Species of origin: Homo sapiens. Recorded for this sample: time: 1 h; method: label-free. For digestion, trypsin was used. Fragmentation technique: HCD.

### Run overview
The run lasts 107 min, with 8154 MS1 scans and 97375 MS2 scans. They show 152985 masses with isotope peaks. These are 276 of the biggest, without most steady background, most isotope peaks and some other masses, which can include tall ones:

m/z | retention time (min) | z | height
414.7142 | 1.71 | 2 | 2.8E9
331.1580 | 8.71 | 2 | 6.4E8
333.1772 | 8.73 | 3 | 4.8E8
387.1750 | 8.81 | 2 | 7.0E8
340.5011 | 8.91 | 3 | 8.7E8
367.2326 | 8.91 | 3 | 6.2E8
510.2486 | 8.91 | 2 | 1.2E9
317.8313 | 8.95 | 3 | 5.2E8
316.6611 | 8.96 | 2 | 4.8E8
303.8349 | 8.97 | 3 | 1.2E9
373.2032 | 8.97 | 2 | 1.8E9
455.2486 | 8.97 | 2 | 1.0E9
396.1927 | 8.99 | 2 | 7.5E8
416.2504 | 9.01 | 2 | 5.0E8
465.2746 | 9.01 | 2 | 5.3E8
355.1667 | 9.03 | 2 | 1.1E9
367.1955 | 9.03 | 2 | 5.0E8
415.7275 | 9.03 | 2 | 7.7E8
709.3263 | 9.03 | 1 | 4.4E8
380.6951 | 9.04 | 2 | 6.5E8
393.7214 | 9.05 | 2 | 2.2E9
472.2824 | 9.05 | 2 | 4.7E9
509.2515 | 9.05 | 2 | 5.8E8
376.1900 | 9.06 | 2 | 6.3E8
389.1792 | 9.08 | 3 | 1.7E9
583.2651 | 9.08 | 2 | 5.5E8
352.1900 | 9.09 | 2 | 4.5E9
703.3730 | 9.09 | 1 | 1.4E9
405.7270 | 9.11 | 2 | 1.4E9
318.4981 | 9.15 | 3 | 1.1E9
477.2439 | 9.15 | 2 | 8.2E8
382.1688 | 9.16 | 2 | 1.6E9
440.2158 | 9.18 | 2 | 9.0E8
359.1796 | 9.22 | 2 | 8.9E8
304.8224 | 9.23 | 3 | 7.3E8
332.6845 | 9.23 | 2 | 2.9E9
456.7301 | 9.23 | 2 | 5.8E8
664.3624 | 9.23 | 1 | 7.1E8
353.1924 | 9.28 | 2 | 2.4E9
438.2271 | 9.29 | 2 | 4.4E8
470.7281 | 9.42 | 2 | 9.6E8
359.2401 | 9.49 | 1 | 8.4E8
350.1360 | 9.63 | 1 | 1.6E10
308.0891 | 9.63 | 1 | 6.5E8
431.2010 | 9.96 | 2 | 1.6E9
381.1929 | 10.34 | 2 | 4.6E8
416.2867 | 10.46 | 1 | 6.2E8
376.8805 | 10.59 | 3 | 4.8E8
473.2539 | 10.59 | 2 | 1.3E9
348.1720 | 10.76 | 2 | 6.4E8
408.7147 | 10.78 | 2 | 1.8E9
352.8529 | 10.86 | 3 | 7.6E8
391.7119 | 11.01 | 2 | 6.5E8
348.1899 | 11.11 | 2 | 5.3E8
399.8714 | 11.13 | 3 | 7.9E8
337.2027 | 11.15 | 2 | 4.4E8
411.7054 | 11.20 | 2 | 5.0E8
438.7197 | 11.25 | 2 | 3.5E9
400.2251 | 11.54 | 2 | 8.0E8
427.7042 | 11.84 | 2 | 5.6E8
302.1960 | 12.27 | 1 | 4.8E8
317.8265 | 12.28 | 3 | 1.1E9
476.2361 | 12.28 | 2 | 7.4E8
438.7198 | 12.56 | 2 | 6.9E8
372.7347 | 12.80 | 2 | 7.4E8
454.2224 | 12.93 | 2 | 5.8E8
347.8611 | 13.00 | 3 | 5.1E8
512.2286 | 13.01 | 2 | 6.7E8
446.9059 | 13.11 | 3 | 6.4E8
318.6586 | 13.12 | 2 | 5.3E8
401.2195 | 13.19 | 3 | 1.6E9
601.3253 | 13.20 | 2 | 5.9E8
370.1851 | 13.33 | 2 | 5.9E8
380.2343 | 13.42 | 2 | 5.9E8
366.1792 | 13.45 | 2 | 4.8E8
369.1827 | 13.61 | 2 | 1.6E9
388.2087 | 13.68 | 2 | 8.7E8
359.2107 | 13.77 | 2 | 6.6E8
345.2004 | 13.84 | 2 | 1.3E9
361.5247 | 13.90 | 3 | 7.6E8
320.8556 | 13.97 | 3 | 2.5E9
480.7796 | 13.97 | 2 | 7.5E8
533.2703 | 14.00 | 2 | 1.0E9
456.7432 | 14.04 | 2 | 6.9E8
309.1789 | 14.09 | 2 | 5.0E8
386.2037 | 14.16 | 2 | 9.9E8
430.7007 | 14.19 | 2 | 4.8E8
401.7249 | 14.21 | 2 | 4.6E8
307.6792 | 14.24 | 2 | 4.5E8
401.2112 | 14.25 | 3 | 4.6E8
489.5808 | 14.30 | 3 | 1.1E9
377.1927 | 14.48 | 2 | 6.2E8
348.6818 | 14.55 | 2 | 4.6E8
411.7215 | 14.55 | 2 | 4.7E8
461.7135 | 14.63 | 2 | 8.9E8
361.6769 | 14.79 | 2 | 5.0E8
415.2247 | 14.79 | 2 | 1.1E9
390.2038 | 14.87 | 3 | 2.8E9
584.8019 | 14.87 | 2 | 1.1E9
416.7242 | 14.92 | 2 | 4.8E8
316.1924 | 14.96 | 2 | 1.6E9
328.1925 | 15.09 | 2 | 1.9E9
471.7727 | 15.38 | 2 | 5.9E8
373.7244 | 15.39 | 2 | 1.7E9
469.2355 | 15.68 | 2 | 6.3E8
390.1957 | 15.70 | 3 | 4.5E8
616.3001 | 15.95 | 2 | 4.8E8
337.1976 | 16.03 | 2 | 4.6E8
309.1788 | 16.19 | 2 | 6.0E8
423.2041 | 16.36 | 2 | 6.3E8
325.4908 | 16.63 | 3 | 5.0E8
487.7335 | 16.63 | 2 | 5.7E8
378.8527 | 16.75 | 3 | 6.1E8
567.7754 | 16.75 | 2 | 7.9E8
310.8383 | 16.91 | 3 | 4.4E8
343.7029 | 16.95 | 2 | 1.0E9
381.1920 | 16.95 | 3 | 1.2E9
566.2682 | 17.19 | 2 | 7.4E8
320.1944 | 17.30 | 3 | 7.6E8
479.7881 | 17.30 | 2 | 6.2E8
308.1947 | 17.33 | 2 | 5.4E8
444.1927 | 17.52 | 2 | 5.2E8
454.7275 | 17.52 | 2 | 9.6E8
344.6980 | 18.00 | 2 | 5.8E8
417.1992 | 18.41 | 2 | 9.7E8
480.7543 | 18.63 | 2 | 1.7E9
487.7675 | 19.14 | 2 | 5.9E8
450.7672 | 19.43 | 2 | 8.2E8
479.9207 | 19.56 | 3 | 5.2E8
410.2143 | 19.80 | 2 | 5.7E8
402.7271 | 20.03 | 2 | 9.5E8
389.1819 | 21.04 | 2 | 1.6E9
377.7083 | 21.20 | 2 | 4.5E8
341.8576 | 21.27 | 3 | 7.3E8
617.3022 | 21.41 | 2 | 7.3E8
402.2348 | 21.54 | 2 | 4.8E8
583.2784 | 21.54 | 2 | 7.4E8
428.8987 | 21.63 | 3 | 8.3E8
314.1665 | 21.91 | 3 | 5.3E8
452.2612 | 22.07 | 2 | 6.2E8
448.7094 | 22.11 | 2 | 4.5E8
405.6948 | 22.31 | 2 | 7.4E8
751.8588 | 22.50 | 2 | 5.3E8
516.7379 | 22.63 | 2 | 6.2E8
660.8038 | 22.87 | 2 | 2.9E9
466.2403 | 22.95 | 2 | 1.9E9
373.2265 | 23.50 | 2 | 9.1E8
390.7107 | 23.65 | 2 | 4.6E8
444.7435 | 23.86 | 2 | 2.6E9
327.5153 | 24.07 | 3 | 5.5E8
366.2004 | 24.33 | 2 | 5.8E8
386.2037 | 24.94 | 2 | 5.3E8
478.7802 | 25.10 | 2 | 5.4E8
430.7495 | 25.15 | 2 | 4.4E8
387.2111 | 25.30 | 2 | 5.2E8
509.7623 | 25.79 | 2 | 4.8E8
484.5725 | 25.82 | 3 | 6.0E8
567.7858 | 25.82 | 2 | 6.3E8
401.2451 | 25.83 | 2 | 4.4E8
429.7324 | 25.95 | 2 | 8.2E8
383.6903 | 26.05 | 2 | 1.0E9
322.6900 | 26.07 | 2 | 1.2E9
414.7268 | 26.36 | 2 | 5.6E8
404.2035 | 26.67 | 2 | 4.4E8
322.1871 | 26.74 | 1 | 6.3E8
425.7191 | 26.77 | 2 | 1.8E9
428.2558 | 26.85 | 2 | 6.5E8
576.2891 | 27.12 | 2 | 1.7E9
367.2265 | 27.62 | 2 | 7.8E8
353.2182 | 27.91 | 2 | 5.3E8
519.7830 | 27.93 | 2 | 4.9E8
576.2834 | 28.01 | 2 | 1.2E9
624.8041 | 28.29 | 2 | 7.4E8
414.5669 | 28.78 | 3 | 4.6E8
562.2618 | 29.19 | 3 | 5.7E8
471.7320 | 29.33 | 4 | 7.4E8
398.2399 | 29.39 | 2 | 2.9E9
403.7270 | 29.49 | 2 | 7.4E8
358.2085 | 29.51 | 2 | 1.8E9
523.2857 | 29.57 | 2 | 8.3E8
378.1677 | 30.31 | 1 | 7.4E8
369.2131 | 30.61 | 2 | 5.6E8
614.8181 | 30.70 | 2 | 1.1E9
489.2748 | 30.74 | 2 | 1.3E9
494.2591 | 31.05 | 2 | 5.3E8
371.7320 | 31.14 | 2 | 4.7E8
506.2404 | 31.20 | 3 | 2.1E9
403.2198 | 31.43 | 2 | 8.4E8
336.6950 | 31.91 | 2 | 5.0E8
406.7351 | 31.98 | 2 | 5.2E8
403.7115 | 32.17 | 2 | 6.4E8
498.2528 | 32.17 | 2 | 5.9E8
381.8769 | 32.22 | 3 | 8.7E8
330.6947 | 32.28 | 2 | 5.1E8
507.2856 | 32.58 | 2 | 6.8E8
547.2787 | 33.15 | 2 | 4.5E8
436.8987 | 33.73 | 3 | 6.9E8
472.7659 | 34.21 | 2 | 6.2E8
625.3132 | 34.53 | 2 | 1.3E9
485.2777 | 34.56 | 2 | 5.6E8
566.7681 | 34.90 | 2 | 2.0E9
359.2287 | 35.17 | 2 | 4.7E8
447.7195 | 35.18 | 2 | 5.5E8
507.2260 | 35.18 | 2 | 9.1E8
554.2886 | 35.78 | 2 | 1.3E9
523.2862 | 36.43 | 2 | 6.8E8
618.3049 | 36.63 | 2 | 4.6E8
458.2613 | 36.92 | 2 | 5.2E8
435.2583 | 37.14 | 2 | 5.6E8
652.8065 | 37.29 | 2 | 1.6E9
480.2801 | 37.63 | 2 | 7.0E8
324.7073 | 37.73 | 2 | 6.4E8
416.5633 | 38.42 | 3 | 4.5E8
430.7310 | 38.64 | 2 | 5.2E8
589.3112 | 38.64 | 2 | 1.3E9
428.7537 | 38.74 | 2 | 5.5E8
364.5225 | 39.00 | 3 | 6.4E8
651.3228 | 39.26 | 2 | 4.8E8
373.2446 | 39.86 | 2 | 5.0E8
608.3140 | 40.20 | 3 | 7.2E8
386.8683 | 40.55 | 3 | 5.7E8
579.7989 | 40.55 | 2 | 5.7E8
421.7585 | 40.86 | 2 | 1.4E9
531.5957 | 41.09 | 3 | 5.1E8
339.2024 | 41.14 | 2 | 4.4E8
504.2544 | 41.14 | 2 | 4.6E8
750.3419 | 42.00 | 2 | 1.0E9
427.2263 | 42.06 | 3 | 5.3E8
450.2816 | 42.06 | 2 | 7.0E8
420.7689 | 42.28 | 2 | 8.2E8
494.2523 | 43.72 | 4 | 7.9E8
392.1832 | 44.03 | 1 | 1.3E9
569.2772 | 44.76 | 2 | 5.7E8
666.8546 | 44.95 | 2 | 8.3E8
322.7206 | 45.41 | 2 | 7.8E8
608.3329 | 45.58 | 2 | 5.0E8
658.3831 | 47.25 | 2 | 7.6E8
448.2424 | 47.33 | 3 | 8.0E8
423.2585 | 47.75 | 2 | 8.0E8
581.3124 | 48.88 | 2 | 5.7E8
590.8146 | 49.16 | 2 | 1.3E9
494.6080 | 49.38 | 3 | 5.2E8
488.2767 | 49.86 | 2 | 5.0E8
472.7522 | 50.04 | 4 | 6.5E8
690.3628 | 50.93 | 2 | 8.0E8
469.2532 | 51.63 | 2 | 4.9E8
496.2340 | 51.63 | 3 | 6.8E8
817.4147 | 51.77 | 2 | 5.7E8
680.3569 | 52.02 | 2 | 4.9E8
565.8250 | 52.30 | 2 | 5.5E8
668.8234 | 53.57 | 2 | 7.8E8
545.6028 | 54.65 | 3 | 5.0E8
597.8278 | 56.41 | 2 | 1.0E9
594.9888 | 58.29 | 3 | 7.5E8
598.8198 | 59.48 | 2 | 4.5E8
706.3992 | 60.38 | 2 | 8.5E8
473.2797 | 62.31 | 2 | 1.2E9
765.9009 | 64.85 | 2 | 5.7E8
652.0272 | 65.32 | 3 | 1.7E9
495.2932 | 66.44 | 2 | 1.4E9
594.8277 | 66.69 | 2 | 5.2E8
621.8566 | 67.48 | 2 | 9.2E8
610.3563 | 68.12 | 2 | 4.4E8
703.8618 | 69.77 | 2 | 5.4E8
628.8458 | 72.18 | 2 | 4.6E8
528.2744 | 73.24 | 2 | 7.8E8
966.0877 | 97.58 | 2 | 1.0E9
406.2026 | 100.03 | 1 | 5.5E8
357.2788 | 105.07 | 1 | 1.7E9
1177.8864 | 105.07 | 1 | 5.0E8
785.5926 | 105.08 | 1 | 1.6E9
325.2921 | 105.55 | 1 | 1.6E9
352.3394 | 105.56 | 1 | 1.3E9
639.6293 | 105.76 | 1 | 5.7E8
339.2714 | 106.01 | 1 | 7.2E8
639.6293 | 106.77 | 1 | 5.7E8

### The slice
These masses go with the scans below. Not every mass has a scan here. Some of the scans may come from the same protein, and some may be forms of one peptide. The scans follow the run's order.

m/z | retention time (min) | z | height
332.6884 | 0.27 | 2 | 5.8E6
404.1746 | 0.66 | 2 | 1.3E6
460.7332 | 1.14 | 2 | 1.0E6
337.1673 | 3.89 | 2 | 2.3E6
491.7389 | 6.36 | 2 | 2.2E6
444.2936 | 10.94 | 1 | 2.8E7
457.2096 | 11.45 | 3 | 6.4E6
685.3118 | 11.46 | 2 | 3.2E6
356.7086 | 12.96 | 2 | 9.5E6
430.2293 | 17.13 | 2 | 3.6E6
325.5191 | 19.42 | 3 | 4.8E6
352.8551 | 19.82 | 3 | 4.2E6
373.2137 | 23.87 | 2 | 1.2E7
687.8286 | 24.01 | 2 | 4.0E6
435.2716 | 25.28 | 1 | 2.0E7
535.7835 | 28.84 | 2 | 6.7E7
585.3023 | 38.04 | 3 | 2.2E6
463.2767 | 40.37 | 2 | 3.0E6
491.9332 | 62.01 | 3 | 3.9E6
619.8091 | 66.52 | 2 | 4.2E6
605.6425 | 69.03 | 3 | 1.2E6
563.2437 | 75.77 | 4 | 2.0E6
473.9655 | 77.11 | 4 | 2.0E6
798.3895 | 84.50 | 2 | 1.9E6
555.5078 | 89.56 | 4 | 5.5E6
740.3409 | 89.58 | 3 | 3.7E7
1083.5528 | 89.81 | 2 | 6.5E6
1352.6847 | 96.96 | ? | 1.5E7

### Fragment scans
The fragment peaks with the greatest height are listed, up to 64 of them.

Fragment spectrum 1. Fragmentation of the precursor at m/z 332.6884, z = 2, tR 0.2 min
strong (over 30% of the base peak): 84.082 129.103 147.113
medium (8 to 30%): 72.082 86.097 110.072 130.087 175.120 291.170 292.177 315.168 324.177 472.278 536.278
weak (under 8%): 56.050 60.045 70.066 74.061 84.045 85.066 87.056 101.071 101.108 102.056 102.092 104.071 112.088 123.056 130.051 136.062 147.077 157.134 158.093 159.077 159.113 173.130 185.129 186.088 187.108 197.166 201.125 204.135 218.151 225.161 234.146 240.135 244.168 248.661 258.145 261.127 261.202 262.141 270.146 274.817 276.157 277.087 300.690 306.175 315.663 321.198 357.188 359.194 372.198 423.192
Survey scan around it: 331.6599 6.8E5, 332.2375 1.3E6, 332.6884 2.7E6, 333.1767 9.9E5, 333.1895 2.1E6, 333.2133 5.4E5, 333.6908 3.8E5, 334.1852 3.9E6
Interpretation: no reliable match

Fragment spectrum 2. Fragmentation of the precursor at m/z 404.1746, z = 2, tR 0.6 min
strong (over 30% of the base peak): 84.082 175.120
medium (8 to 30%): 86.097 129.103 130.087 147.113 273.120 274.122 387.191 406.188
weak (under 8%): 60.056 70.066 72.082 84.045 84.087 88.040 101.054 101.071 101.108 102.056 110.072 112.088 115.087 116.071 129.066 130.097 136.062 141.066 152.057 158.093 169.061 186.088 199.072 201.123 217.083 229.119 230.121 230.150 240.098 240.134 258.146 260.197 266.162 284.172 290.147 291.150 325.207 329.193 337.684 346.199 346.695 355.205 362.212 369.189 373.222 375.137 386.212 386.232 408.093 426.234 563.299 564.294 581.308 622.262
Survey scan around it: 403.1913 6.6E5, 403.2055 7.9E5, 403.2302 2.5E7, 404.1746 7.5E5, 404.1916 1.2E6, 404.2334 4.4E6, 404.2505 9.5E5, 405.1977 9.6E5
Interpretation: ANSEAC[Carbamidomethyl]R (0.50)
What each peak is: 84.045 is immonium E-18 | 102.056 is immonium E | 112.088 is immonium R-17 | 158.093 is a2 | 169.061 is b2-17 | 175.120 is y1 | 186.088 is b2 | 273.120 is b3 | 406.188 is y3 | 622.262 is y5

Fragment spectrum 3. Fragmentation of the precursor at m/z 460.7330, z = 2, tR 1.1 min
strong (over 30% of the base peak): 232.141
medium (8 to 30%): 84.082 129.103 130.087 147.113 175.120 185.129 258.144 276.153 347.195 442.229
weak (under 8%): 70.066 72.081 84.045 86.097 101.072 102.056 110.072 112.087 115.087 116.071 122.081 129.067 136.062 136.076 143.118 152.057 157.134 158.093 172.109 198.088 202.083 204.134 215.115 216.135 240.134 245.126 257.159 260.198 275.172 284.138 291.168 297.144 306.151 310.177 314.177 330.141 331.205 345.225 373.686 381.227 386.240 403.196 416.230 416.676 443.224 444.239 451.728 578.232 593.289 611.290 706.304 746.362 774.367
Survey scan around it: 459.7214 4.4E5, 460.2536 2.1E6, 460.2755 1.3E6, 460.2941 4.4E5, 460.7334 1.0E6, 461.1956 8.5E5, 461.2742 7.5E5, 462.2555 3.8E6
Interpretation: REHTSYK (0.45)
What each peak is: 84.045 is immonium E-18 | 84.082 is immonium K-17 | 102.056 is immonium E | 110.072 is immonium H | 112.087 is immonium R-17 | 129.103 is y1-18 | 130.087 is y1-17 | 136.076 is immonium Y | 147.113 is y1 | 297.144 is b5-18(2+) | 306.151 is b5(2+) | 310.177 is y2 | 451.728 is prec-18(2+) | 593.289 is b5-18 | 611.290 is b5 | 746.362 is a6 | 774.367 is b6

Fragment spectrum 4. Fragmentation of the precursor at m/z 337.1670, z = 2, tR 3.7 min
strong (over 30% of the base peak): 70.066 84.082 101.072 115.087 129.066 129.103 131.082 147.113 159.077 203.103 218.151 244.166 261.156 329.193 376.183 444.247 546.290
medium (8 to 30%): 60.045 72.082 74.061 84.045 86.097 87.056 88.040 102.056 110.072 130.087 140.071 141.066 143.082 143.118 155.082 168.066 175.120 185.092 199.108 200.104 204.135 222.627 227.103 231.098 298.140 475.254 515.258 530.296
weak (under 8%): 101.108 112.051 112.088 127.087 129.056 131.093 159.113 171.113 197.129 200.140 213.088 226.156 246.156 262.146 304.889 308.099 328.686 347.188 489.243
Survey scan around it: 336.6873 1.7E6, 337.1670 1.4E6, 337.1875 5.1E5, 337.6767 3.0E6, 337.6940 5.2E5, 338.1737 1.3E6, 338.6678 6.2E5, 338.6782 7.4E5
Interpretation: SAADGPR (0.45)
What each peak is: 60.045 is a1 | 70.066 is immonium P | 88.040 is immonium D | 112.088 is immonium R-17 | 131.082 is a2 | 141.066 is b2-18 | 159.077 is b2 | 175.120 is y1 | 329.193 is y3 | 515.258 is y5

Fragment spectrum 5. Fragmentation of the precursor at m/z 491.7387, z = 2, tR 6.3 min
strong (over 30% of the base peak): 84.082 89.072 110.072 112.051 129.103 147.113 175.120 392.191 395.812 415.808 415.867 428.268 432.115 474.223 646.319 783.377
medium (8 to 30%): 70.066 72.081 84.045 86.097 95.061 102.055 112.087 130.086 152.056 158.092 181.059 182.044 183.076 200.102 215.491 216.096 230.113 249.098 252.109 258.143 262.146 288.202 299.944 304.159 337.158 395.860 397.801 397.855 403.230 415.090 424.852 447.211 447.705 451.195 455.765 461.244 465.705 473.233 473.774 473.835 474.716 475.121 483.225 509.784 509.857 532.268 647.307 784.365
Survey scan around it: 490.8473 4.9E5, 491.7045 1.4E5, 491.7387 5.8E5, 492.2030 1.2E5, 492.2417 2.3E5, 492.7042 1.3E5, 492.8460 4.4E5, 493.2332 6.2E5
Interpretation: AQHNEVER (0.99)
What each peak is: 72.081 is immonium V | 84.045 is immonium E-18 | 102.055 is immonium E | 110.072 is immonium H | 112.087 is immonium R-17 | 158.092 is y1-17 | 175.120 is y1 | 183.076 is b2-17 | 200.102 is b2 | 304.159 is y2 | 337.158 is b3 | 392.191 is y6(2+) | 403.230 is y3 | 447.211 is y7-18(2+) | 447.705 is y7-17(2+) | 483.225 is prec-17(2+) | 532.268 is y4 | 646.319 is y5 | 783.377 is y6

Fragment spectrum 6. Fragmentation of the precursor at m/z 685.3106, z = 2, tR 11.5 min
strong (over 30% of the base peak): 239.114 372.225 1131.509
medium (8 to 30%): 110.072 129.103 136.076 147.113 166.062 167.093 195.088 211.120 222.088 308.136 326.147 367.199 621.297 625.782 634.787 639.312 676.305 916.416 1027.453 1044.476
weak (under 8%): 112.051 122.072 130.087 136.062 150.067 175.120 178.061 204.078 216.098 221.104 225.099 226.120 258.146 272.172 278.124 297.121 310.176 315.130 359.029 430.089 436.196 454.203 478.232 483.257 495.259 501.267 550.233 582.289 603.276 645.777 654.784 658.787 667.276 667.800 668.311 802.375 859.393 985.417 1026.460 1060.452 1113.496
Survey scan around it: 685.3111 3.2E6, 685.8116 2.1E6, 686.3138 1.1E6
Interpretation: THSQGGYGSQGYK (0.99)
What each peak is: 110.072 is immonium H | 129.103 is y1-18 | 130.087 is y1-17 | 136.076 is immonium Y | 147.113 is y1 | 211.120 is a2 | 216.098 is internal SQ | 221.104 is b2-18 | 225.099 is internal HS | 239.114 is b2 | 308.136 is b3-18 | 310.176 is y2 | 326.147 is b3 | 367.199 is y3 | 436.196 is b4-18 | 454.203 is b4 | 478.232 is y4-17 | 495.259 is y4 | 550.233 is b6-18 | 582.289 is y5 | 621.297 is y6-18 | 625.782 is y12-18(2+) | 634.787 is y12(2+) | 639.312 is y6 | 676.305 is prec-18(2+) | 802.375 is y7 | 859.393 is y8 | 916.416 is y9 | 985.417 is b10-18 | 1026.460 is y10-18 | 1027.453 is y10-17 | 1044.476 is y10 | 1060.452 is b11 | 1113.496 is y11-18 | 1131.509 is y11

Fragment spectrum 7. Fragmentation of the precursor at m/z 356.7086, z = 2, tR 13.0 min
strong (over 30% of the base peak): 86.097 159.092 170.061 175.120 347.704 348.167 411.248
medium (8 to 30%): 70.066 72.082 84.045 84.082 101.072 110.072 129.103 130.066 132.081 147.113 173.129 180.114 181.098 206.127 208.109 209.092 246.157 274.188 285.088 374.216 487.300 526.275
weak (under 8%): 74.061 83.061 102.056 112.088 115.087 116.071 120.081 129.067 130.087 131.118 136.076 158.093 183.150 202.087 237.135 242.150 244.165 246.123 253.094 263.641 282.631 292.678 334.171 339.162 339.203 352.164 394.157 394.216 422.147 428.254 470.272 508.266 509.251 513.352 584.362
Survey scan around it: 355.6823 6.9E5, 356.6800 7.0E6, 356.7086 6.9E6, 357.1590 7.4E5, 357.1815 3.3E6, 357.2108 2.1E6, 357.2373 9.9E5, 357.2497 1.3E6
Interpretation: AGPLQAR (0.95)
What each peak is: 70.066 is immonium P | 84.045 is immonium Q-17 | 86.097 is immonium L/I | 101.072 is a2 | 112.088 is immonium R-17 | 129.067 is b2 | 158.093 is y1-17 | 175.120 is y1 | 208.109 is b3-18 | 246.157 is y2 | 292.678 is y5(2+) | 339.203 is b4 | 347.704 is prec-18(2+) | 374.216 is y3 | 470.272 is y4-17 | 487.300 is y4

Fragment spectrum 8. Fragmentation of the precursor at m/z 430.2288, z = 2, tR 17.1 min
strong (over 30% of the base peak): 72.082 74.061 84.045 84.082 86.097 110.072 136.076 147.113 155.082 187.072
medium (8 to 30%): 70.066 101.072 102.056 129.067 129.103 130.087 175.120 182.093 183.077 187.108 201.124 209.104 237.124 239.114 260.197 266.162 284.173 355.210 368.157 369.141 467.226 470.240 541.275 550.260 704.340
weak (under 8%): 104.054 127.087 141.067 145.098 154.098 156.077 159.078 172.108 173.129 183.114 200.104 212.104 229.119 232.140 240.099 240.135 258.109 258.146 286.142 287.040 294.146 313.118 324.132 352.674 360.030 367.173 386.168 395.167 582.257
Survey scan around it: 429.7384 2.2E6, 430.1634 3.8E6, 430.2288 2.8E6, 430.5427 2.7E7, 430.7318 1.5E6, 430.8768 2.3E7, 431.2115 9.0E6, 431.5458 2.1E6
Interpretation: QQVEDLK (0.70); QQEVDLK (0.15)
Two adjacent residues could be the other way round.
What each peak is for the leading candidate: 72.082 is immonium V | 84.045 is immonium E-18 | 84.082 is immonium K-17 | 86.097 is immonium L/I | 101.072 is a1 | 102.056 is immonium E | 129.103 is y1-18 | 130.087 is y1-17 | 147.113 is y1 | 239.114 is b2-18 | 240.099 is b2-17 | 260.197 is y2 | 467.226 is b4-18 | 582.257 is b5-18

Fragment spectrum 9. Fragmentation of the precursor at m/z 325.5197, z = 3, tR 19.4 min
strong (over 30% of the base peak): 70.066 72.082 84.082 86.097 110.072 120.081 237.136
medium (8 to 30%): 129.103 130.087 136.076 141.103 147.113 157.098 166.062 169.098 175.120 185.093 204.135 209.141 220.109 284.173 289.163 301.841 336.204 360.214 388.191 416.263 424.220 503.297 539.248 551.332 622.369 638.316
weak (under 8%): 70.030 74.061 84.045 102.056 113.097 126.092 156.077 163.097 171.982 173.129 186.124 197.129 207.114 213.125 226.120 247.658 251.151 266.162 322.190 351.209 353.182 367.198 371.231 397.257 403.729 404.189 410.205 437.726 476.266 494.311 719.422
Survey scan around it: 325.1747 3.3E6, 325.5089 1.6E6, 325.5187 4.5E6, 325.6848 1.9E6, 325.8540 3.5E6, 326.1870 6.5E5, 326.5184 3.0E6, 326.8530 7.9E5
Interpretation: APSPAGPLHK (0.99)
What each peak is: 70.066 is immonium P | 74.061 is y1(2+) | 84.082 is immonium K-17 | 86.097 is immonium L/I | 110.072 is immonium H | 129.103 is y1-18 | 130.087 is y1-17 | 141.103 is a2 | 147.113 is y1 | 169.098 is b2 | 226.120 is internal PAG | 247.658 is y4(2+) | 266.162 is y2-18 | 284.173 is y2 | 301.841 is y9(3+) | 353.182 is b4 | 360.214 is y7(2+) | 397.257 is y3 | 403.729 is y8(2+) | 410.205 is internal PSPAG | 424.220 is b5 | 494.311 is y4 | 551.332 is y5 | 622.369 is y6 | 719.422 is y7

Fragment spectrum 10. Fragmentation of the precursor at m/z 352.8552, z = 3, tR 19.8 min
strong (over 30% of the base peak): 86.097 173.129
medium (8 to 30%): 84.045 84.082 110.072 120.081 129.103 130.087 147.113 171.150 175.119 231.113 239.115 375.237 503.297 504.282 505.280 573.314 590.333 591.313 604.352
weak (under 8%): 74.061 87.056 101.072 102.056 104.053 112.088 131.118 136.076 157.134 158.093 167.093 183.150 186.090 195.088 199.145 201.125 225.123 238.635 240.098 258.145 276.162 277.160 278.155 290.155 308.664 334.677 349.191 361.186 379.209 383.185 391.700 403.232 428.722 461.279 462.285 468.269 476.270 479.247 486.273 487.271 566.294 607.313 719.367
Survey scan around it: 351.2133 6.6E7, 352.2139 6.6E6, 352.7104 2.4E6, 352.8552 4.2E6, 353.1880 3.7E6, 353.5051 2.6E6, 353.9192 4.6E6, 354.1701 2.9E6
Interpretation: VTHELQAMK (0.99)
What each peak is: 74.061 is y1(2+) | 84.045 is immonium E-18 | 84.082 is immonium K-17 | 86.097 is immonium L/I | 101.072 is immonium Q | 102.056 is immonium E | 104.053 is immonium M | 110.072 is immonium H | 129.103 is y1-18 | 130.087 is y1-17 | 147.113 is y1 | 173.129 is a2 | 201.125 is b2 | 278.155 is y2 | 349.191 is y3 | 428.722 is y7(2+) | 479.247 is y8(2+) | 573.314 is y5-17 | 590.333 is y5 | 719.367 is y6

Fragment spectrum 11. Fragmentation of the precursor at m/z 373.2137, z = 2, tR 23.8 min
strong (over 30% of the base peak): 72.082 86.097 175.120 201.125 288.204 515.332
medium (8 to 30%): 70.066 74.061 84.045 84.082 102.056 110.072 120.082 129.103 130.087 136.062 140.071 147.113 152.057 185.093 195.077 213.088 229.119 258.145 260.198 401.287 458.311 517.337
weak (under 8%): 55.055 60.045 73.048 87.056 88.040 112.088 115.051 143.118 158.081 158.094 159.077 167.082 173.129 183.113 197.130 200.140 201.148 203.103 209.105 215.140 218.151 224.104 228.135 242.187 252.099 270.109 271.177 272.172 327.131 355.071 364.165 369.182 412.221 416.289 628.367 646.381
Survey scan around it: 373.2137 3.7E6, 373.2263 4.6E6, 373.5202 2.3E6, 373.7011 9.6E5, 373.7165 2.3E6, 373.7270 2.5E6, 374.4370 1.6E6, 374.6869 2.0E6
Interpretation: ETGGILR (0.99)
What each peak is: 74.061 is immonium T | 84.045 is immonium E-18 | 86.097 is immonium L/I | 102.056 is a1 | 112.088 is immonium R-17 | 158.094 is y1-17 | 175.120 is y1 | 203.103 is a2 | 213.088 is b2-18 | 228.135 is internal GGI | 270.109 is b3-18 | 271.177 is y2-17 | 288.204 is y2 | 327.131 is b4-18 | 401.287 is y3 | 458.311 is y4 | 515.332 is y5

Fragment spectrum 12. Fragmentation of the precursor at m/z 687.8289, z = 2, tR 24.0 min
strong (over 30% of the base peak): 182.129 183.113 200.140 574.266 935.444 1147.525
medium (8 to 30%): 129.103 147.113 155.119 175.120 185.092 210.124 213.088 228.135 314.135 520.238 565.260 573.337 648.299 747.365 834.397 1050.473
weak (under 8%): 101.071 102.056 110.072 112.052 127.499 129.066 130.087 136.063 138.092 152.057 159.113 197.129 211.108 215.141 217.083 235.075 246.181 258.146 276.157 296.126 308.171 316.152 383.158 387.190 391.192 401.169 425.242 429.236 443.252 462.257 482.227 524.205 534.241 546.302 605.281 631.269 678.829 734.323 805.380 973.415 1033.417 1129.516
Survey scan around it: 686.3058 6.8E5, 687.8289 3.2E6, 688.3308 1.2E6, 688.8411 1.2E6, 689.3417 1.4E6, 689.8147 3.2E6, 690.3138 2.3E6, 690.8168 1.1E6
Interpretation: QVPDTSVQETDR (0.99)
What each peak is: 101.071 is a1 | 102.056 is immonium E | 175.120 is y1 | 185.092 is internal PD-28 | 197.129 is internal VP | 200.140 is a2 | 210.124 is b2-18 | 211.108 is b2-17 | 213.088 is internal PD | 217.083 is internal DT | 228.135 is b2 | 296.126 is internal PDT-18 | 314.135 is internal PDT | 391.192 is y3 | 401.169 is internal PDTS | 520.238 is y4 | 565.260 is y10-18(2+) | 574.266 is y10(2+) | 631.269 is y5-17 | 648.299 is y5 | 678.829 is prec-18(2+) | 747.365 is y6 | 834.397 is y7 | 935.444 is y8 | 1050.473 is y9 | 1129.516 is y10-18 | 1147.525 is y10

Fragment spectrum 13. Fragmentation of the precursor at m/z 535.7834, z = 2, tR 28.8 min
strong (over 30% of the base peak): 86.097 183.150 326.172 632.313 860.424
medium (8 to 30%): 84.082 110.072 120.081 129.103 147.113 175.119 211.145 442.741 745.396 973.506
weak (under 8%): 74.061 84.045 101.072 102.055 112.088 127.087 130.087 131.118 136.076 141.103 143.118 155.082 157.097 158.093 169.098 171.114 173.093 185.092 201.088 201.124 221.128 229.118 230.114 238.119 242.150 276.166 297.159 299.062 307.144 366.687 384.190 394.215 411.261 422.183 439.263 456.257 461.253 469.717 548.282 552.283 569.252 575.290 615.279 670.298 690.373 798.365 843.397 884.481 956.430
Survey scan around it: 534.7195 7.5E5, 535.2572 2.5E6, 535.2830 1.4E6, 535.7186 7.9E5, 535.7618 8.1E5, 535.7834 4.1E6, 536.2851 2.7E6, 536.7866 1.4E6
Interpretation: PIDLGNGQTR (0.99)
What each peak is: 74.061 is immonium T | 84.045 is immonium Q-17 | 86.097 is immonium L/I | 101.072 is immonium Q | 112.088 is immonium R-17 | 143.118 is internal LG-28 | 158.093 is y1-17 | 171.114 is internal LG | 175.119 is y1 | 183.150 is a2 | 201.124 is internal ID-28 | 211.145 is b2 | 229.118 is internal ID | 230.114 is internal QT | 276.166 is y2 | 326.172 is b3 | 575.290 is y5 | 632.313 is y6 | 745.396 is y7 | 843.397 is y8-17 | 860.424 is y8 | 973.506 is y9

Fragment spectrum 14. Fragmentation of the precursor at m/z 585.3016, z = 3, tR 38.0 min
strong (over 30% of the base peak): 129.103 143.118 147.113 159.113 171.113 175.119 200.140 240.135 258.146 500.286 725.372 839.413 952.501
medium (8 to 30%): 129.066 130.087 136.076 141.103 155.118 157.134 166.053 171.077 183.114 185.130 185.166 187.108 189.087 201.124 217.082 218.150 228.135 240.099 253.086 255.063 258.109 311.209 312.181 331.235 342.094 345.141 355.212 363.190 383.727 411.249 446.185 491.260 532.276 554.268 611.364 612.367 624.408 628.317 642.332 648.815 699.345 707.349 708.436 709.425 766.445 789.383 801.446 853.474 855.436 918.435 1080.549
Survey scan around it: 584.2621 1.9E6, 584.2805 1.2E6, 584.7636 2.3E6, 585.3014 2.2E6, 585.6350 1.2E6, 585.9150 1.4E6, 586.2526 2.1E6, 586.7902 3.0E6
Interpretation: GLSVTSEQINPHSTGAR (0.99)
What each peak is: 143.118 is a2 | 171.113 is b2 | 175.119 is y1 | 240.135 is b3-18 | 258.146 is b3 | 345.141 is internal SEQ | 363.190 is y7(2+) | 491.260 is y5 | 628.317 is y6 | 648.815 is y12(2+) | 699.345 is y13(2+) | 725.372 is y7 | 839.413 is y8 | 952.501 is y9 | 1080.549 is y10

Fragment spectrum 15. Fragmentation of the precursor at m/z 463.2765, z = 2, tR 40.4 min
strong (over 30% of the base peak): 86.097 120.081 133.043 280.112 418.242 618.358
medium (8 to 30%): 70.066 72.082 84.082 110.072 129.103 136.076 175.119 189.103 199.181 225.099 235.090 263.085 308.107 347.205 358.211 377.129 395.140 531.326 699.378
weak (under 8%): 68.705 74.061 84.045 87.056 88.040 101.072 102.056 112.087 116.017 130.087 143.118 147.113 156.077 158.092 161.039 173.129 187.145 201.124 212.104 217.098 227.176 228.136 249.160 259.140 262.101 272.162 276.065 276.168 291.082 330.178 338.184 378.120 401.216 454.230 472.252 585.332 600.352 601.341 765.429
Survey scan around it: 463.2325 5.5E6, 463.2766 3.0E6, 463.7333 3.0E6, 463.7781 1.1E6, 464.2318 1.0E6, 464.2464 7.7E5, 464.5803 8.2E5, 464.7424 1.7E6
Interpretation: LLNINPNK (0.99)
What each peak is: 70.066 is immonium P | 84.082 is immonium K-17 | 86.097 is immonium L/I | 87.056 is immonium N | 129.103 is y1-18 | 130.087 is y1-17 | 147.113 is y1 | 199.181 is a2 | 227.176 is b2 | 358.211 is y3 | 472.252 is y4 | 585.332 is y5 | 699.378 is y6
Likely interfering peptide: C[Carbamidomethyl]FSLAATR (2+, m/z 463.23): 175.119 is y1 | 276.168 is y2 | 308.107 is b2 | 347.205 is y3 | 395.140 is b3 | 418.242 is y4 | 531.326 is y5 | 618.358 is y6 | 765.429 is y7

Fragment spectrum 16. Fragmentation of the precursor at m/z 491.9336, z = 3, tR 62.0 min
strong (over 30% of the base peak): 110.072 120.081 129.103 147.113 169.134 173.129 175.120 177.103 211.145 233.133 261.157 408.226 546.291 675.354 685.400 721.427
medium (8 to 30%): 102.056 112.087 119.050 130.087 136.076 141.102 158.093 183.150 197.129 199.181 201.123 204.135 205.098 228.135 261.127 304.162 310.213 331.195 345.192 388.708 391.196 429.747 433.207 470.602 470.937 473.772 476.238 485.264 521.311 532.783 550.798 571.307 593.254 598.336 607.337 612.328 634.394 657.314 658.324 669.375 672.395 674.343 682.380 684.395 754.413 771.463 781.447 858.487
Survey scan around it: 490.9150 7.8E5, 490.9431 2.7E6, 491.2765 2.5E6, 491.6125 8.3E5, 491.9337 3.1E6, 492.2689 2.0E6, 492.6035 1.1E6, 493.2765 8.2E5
Interpretation: M[Oxidation]LLNQHSLLFGGK (0.99)
What each peak is: 110.072 is immonium H | 120.081 is immonium F | 129.103 is y1-18 | 130.087 is y1-17 | 147.113 is y1 | 197.129 is b2-64 | 204.135 is y2 | 233.133 is a2 | 261.127 is b2 | 261.157 is y3 | 310.213 is b3-64 | 391.196 is y4-17 | 408.226 is y4 | 429.747 is y8(2+) | 470.602 is prec-64(3+) | 470.937 is prec-64(3+) 13C | 485.264 is y9-17(2+) | 521.311 is y5 | 550.798 is y10(2+) | 598.336 is y11-18(2+) | 607.337 is y11(2+) | 634.394 is y6 | 721.427 is y7 | 858.487 is y8

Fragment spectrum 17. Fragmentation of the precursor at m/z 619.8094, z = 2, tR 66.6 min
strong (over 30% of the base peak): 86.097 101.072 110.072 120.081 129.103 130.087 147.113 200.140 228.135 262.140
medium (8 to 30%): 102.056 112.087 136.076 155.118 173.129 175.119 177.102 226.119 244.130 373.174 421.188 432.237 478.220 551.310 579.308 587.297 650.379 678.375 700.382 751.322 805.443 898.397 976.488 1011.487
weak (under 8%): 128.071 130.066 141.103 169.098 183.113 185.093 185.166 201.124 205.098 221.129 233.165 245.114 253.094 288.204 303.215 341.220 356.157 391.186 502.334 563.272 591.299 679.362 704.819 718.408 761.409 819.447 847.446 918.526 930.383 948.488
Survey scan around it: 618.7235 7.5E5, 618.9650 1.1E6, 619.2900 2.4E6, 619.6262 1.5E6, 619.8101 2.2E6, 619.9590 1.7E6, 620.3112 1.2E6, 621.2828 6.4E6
Interpretation: [Carbamidomethyl]-AVLFC[Carbamidomethyl]LSEDK (0.70)
What each peak is: 86.097 is immonium L/I | 101.072 is a1 | 102.056 is immonium E | 120.081 is immonium F | 129.103 is y1-18 | 130.087 is y1-17 | 147.113 is y1 | 173.129 is internal LS-28 | 183.113 is internal LS-18 | 200.140 is a2 | 201.124 is internal LS | 228.135 is b2 | 244.130 is y2-18 | 245.114 is y2-17 | 262.140 is y2 | 341.220 is b3 | 373.174 is y3-18 | 391.186 is y3 | 421.188 is internal LFC[Carbamidomethyl] | 478.220 is y4 | 591.299 is y5 | 751.322 is y6 | 761.409 is b6 | 898.397 is y7 | 1011.487 is y8

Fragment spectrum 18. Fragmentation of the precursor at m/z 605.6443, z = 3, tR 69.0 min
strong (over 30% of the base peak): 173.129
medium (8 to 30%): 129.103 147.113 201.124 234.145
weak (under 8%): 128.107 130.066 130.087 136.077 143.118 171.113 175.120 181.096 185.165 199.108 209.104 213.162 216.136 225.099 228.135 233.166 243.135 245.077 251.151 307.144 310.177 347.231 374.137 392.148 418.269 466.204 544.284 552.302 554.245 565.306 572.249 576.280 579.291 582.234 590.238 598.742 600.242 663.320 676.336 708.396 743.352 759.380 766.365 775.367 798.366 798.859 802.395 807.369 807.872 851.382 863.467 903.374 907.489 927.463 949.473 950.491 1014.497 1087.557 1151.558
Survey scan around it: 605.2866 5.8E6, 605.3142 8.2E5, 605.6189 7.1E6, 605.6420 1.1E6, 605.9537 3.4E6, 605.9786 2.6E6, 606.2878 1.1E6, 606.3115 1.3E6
Interpretation: HNDVIPTMAQGVIEYK (0.90)
What each peak is: 129.103 is y1-18 | 130.087 is y1-17 | 136.077 is immonium Y | 147.113 is y1 | 310.177 is y2 | 466.204 is b4 | 552.302 is y4 | 579.291 is b5 | 676.336 is b6 | 708.396 is y6 | 759.380 is b7-18 | 907.489 is y8
Likely interfering peptide: SIEDFAHSSFQM[Oxidation]ALSK (3+, m/z 605.28): 201.124 is b2 | 234.145 is y2 | 347.231 is y3 | 418.269 is y4 | 565.306 is y5 | 927.463 is y8 | 1014.497 is y9 | 1151.558 is y10

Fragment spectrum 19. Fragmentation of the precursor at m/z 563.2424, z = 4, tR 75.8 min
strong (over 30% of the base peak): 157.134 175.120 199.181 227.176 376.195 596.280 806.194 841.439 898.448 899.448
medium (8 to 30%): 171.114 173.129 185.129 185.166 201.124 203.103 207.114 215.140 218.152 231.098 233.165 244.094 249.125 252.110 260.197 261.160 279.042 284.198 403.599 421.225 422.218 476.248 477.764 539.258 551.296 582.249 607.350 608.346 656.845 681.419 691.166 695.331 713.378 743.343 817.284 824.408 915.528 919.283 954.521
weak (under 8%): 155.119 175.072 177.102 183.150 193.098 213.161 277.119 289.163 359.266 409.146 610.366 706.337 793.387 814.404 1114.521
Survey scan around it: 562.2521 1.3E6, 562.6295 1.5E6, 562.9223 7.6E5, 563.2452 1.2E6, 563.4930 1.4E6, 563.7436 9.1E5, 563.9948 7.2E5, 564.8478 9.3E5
Interpretation: NHQEEDLTEFLC[Carbamidomethyl]ANHVLK plus an iron(III) ion in place of three protons (+52.911 Da), site not determined (0.90)
What each peak is: 252.110 is b2 | 260.197 is y2 | 359.266 is y3 | 403.599 is b6(2+) | 421.225 is y7(2+) | 422.218 is internal ANHV | 477.764 is y8(2+) | 551.296 is y9(2+) | 610.366 is y5 | 691.166 is b5 | 806.194 is b6 | 824.408 is y7-17 | 841.439 is y7 | 919.283 is b7 | 954.521 is y8

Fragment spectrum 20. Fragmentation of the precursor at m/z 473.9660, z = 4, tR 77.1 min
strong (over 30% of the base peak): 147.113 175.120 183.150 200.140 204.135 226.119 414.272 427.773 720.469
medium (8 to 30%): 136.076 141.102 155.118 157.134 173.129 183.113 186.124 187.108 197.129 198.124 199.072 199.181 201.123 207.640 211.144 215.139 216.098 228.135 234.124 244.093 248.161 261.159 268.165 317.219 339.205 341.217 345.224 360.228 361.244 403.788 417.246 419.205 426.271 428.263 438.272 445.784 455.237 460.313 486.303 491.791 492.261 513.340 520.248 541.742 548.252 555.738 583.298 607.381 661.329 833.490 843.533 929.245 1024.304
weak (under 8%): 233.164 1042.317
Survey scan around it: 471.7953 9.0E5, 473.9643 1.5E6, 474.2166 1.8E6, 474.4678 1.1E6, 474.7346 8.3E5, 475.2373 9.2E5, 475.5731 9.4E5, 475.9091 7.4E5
Interpretation: ATNESEDEIPQLVPIGK, carrying an iron(III) ion in place of three protons (+52.911 Da) at an undetermined site (0.40)
What each peak is: 147.113 is y1 | 186.124 is y2-18 | 187.108 is y2-17 | 204.135 is y2 | 207.640 is y4(2+) | 268.165 is internal PIG | 317.219 is y3 | 339.205 is internal IPQ | 341.217 is internal QLV | 414.272 is y4 | 426.271 is y8(2+) | 438.272 is internal PQLV | 513.340 is y5 | 1024.304 is b9-18 | 1042.317 is b9

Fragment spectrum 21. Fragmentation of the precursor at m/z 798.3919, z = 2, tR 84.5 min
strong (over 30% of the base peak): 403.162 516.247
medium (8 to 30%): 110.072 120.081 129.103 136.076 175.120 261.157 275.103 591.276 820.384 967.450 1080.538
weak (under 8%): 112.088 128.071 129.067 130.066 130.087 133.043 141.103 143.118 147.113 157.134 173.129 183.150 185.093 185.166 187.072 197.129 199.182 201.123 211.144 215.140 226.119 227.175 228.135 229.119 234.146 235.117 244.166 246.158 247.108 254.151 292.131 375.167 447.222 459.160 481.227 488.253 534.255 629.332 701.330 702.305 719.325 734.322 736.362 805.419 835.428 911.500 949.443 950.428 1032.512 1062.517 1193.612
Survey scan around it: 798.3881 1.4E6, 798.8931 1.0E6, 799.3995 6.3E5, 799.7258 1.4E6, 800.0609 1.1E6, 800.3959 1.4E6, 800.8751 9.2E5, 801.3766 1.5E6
Interpretation: [Gln->pyro-Glu]-QYQLLFTQGSGENK (0.99)
What each peak is: 120.081 is immonium F | 129.103 is y1-18 | 130.087 is y1-17 | 136.076 is immonium Y | 147.113 is y1 | 187.072 is internal GE | 199.182 is internal LL-28 | 227.175 is internal LL | 247.108 is a2 | 261.157 is y2 | 275.103 is b2 | 292.131 is internal YQ | 375.167 is a3 | 403.162 is b3 | 447.222 is y4 | 488.253 is a4 | 516.247 is b4 | 534.255 is y5 | 591.276 is y6 | 629.332 is b5 | 701.330 is y7-18 | 702.305 is y7-17 | 820.384 is y8 | 949.443 is y9-18 | 950.428 is y9-17 | 967.450 is y9 | 1080.538 is y10 | 1193.612 is y11

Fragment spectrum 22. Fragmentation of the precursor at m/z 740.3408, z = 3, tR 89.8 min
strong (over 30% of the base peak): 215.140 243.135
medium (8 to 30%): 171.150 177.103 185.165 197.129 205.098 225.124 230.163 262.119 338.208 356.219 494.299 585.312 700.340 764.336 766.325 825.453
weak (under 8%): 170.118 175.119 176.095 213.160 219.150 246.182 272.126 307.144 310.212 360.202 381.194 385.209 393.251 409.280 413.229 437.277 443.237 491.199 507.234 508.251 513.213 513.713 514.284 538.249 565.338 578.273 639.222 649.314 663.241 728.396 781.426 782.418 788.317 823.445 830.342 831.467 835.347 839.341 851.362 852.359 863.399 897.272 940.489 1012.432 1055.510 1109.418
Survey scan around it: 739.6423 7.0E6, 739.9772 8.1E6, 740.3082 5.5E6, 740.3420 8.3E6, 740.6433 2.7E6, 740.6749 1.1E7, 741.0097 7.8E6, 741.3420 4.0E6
Interpretation: EILVGDVGQTVDDPYATFVK and an iron(III) ion in place of three protons (+52.911 Da), position not fixed by the fragments (0.90)
What each peak is: 185.165 is internal LV-28 | 197.129 is y3(2+) | 213.160 is internal LV | 215.140 is a2 | 225.124 is b2-18 | 243.135 is b2 | 246.182 is y2 | 338.208 is b3-18 | 356.219 is b3 | 393.251 is y3 | 413.229 is y7(2+) | 437.277 is b4-18 | 494.299 is y4 | 565.338 is y5 | 728.396 is y6 | 825.453 is y7 | 940.489 is y8 | 1055.510 is y9

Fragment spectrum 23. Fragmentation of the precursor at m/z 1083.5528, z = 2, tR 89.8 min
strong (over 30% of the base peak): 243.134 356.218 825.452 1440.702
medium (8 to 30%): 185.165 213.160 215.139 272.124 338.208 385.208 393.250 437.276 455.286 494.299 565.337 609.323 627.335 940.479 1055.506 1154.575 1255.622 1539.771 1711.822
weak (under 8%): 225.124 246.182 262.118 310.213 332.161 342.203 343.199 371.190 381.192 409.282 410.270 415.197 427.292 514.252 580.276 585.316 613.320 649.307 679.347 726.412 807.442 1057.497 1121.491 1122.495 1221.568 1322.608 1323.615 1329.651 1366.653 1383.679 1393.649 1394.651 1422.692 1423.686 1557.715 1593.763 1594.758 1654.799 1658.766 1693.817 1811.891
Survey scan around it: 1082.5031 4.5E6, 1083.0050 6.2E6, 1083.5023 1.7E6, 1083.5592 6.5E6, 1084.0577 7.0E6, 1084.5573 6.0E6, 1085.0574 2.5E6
Compared with scan 22, this peptide measures about 52.91 Da lighter. Recurring here: that scan's b3, y2, y3, y4, y5, y7, y8 and y9.
Interpretation: EILVGDVGQTVDDPYATFVK (0.99)
What each peak is: 185.165 is internal LV-28 | 213.160 is internal LV | 215.139 is a2 | 225.124 is b2-18 | 243.134 is b2 | 246.182 is y2 | 272.124 is internal VGD | 332.161 is internal PYA | 338.208 is b3-18 | 356.218 is b3 | 385.208 is internal LVGD | 393.250 is y3 | 427.292 is a4 | 437.276 is b4-18 | 455.286 is b4 | 494.299 is y4 | 565.337 is y5 | 580.276 is internal PYATF | 609.323 is b6-18 | 627.335 is b6 | 679.347 is internal PYATFV | 726.412 is b7 | 807.442 is y7-18 | 825.452 is y7 | 940.479 is y8 | 1055.506 is y9 | 1154.575 is y10 | 1255.622 is y11 | 1366.653 is y12-17 | 1383.679 is y12 | 1422.692 is y13-18 | 1423.686 is y13-17 | 1440.702 is y13 | 1539.771 is y14 | 1654.799 is y15 | 1693.817 is y16-18 | 1711.822 is y16

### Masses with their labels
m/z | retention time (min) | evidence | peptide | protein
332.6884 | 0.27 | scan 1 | unknown | -
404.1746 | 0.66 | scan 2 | ANSEAC[Carbamidomethyl]R (uncertain) | BST2, if the peptide is right
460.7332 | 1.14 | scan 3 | REHTSYK (only a guess) | SMC2, if the peptide is right
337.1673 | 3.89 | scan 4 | SAADGPR (only a guess) | FARSA, if the peptide is right
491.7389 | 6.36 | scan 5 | AQHNEVER | USF1 (or a close relative)
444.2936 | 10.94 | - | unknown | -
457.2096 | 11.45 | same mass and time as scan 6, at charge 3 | THSQGGYGSQGYK | FARSA
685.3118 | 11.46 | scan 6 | THSQGGYGSQGYK | FARSA
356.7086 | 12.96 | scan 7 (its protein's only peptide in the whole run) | AGPLQAR | DEFA4 (rests on one peptide)
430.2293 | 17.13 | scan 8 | QQVEDLK (uncertain) | USF1, if the peptide is right
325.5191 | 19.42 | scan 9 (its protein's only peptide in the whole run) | APSPAGPLHK | CEBPE (rests on one peptide)
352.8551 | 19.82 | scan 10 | VTHELQAMK | PSMC3
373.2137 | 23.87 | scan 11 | ETGGILR | SMC2
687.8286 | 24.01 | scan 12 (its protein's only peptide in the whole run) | QVPDTSVQETDR | EMC4 (rests on one peptide)
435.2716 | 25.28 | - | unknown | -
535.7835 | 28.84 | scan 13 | PIDLGNGQTR | FAH
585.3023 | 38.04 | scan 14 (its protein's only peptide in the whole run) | GLSVTSEQINPHSTGAR | ATAD2B (rests on one peptide)
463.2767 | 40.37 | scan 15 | LLNINPNK | LAMP1
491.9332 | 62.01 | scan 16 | M[Oxidation]LLNQHSLLFGGK | PDK1
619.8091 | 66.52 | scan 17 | [Carbamidomethyl]-AVLFC[Carbamidomethyl]LSEDK (uncertain) | CFL1, if the peptide is right
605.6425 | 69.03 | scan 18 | HNDVIPTMAQGVIEYK | PDK1
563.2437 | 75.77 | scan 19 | NHQEEDLTEFLC[Carbamidomethyl]ANHVLK and an iron(III) ion in place of three protons (+52.911 Da), position not fixed by the fragments | CNPY3
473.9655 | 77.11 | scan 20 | ATNESEDEIPQLVPIGK with an iron(III) ion in place of three protons (+52.911 Da) (unlocalised) (only a guess) | RSL1D1, if the peptide is right
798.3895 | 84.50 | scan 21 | [Gln->pyro-Glu]-QYQLLFTQGSGENK | HM13
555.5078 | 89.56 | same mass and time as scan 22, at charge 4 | EILVGDVGQTVDDPYATFVK plus an iron(III) ion in place of three protons (+52.911 Da), site not determined | CFL1
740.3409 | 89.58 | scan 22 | EILVGDVGQTVDDPYATFVK + an iron(III) ion in place of three protons (+52.911 Da) (site open) | CFL1
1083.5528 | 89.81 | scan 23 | EILVGDVGQTVDDPYATFVK | CFL1
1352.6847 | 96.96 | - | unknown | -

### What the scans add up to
- Scans 16 and 18: 2 peptides of [Pyruvate dehydrogenase (acetyl-transferring)] kinase isozyme 1, mitochondrial (PDK1, Q15118). These scans cover residues 149-164 and 193-205 of its 436 residues.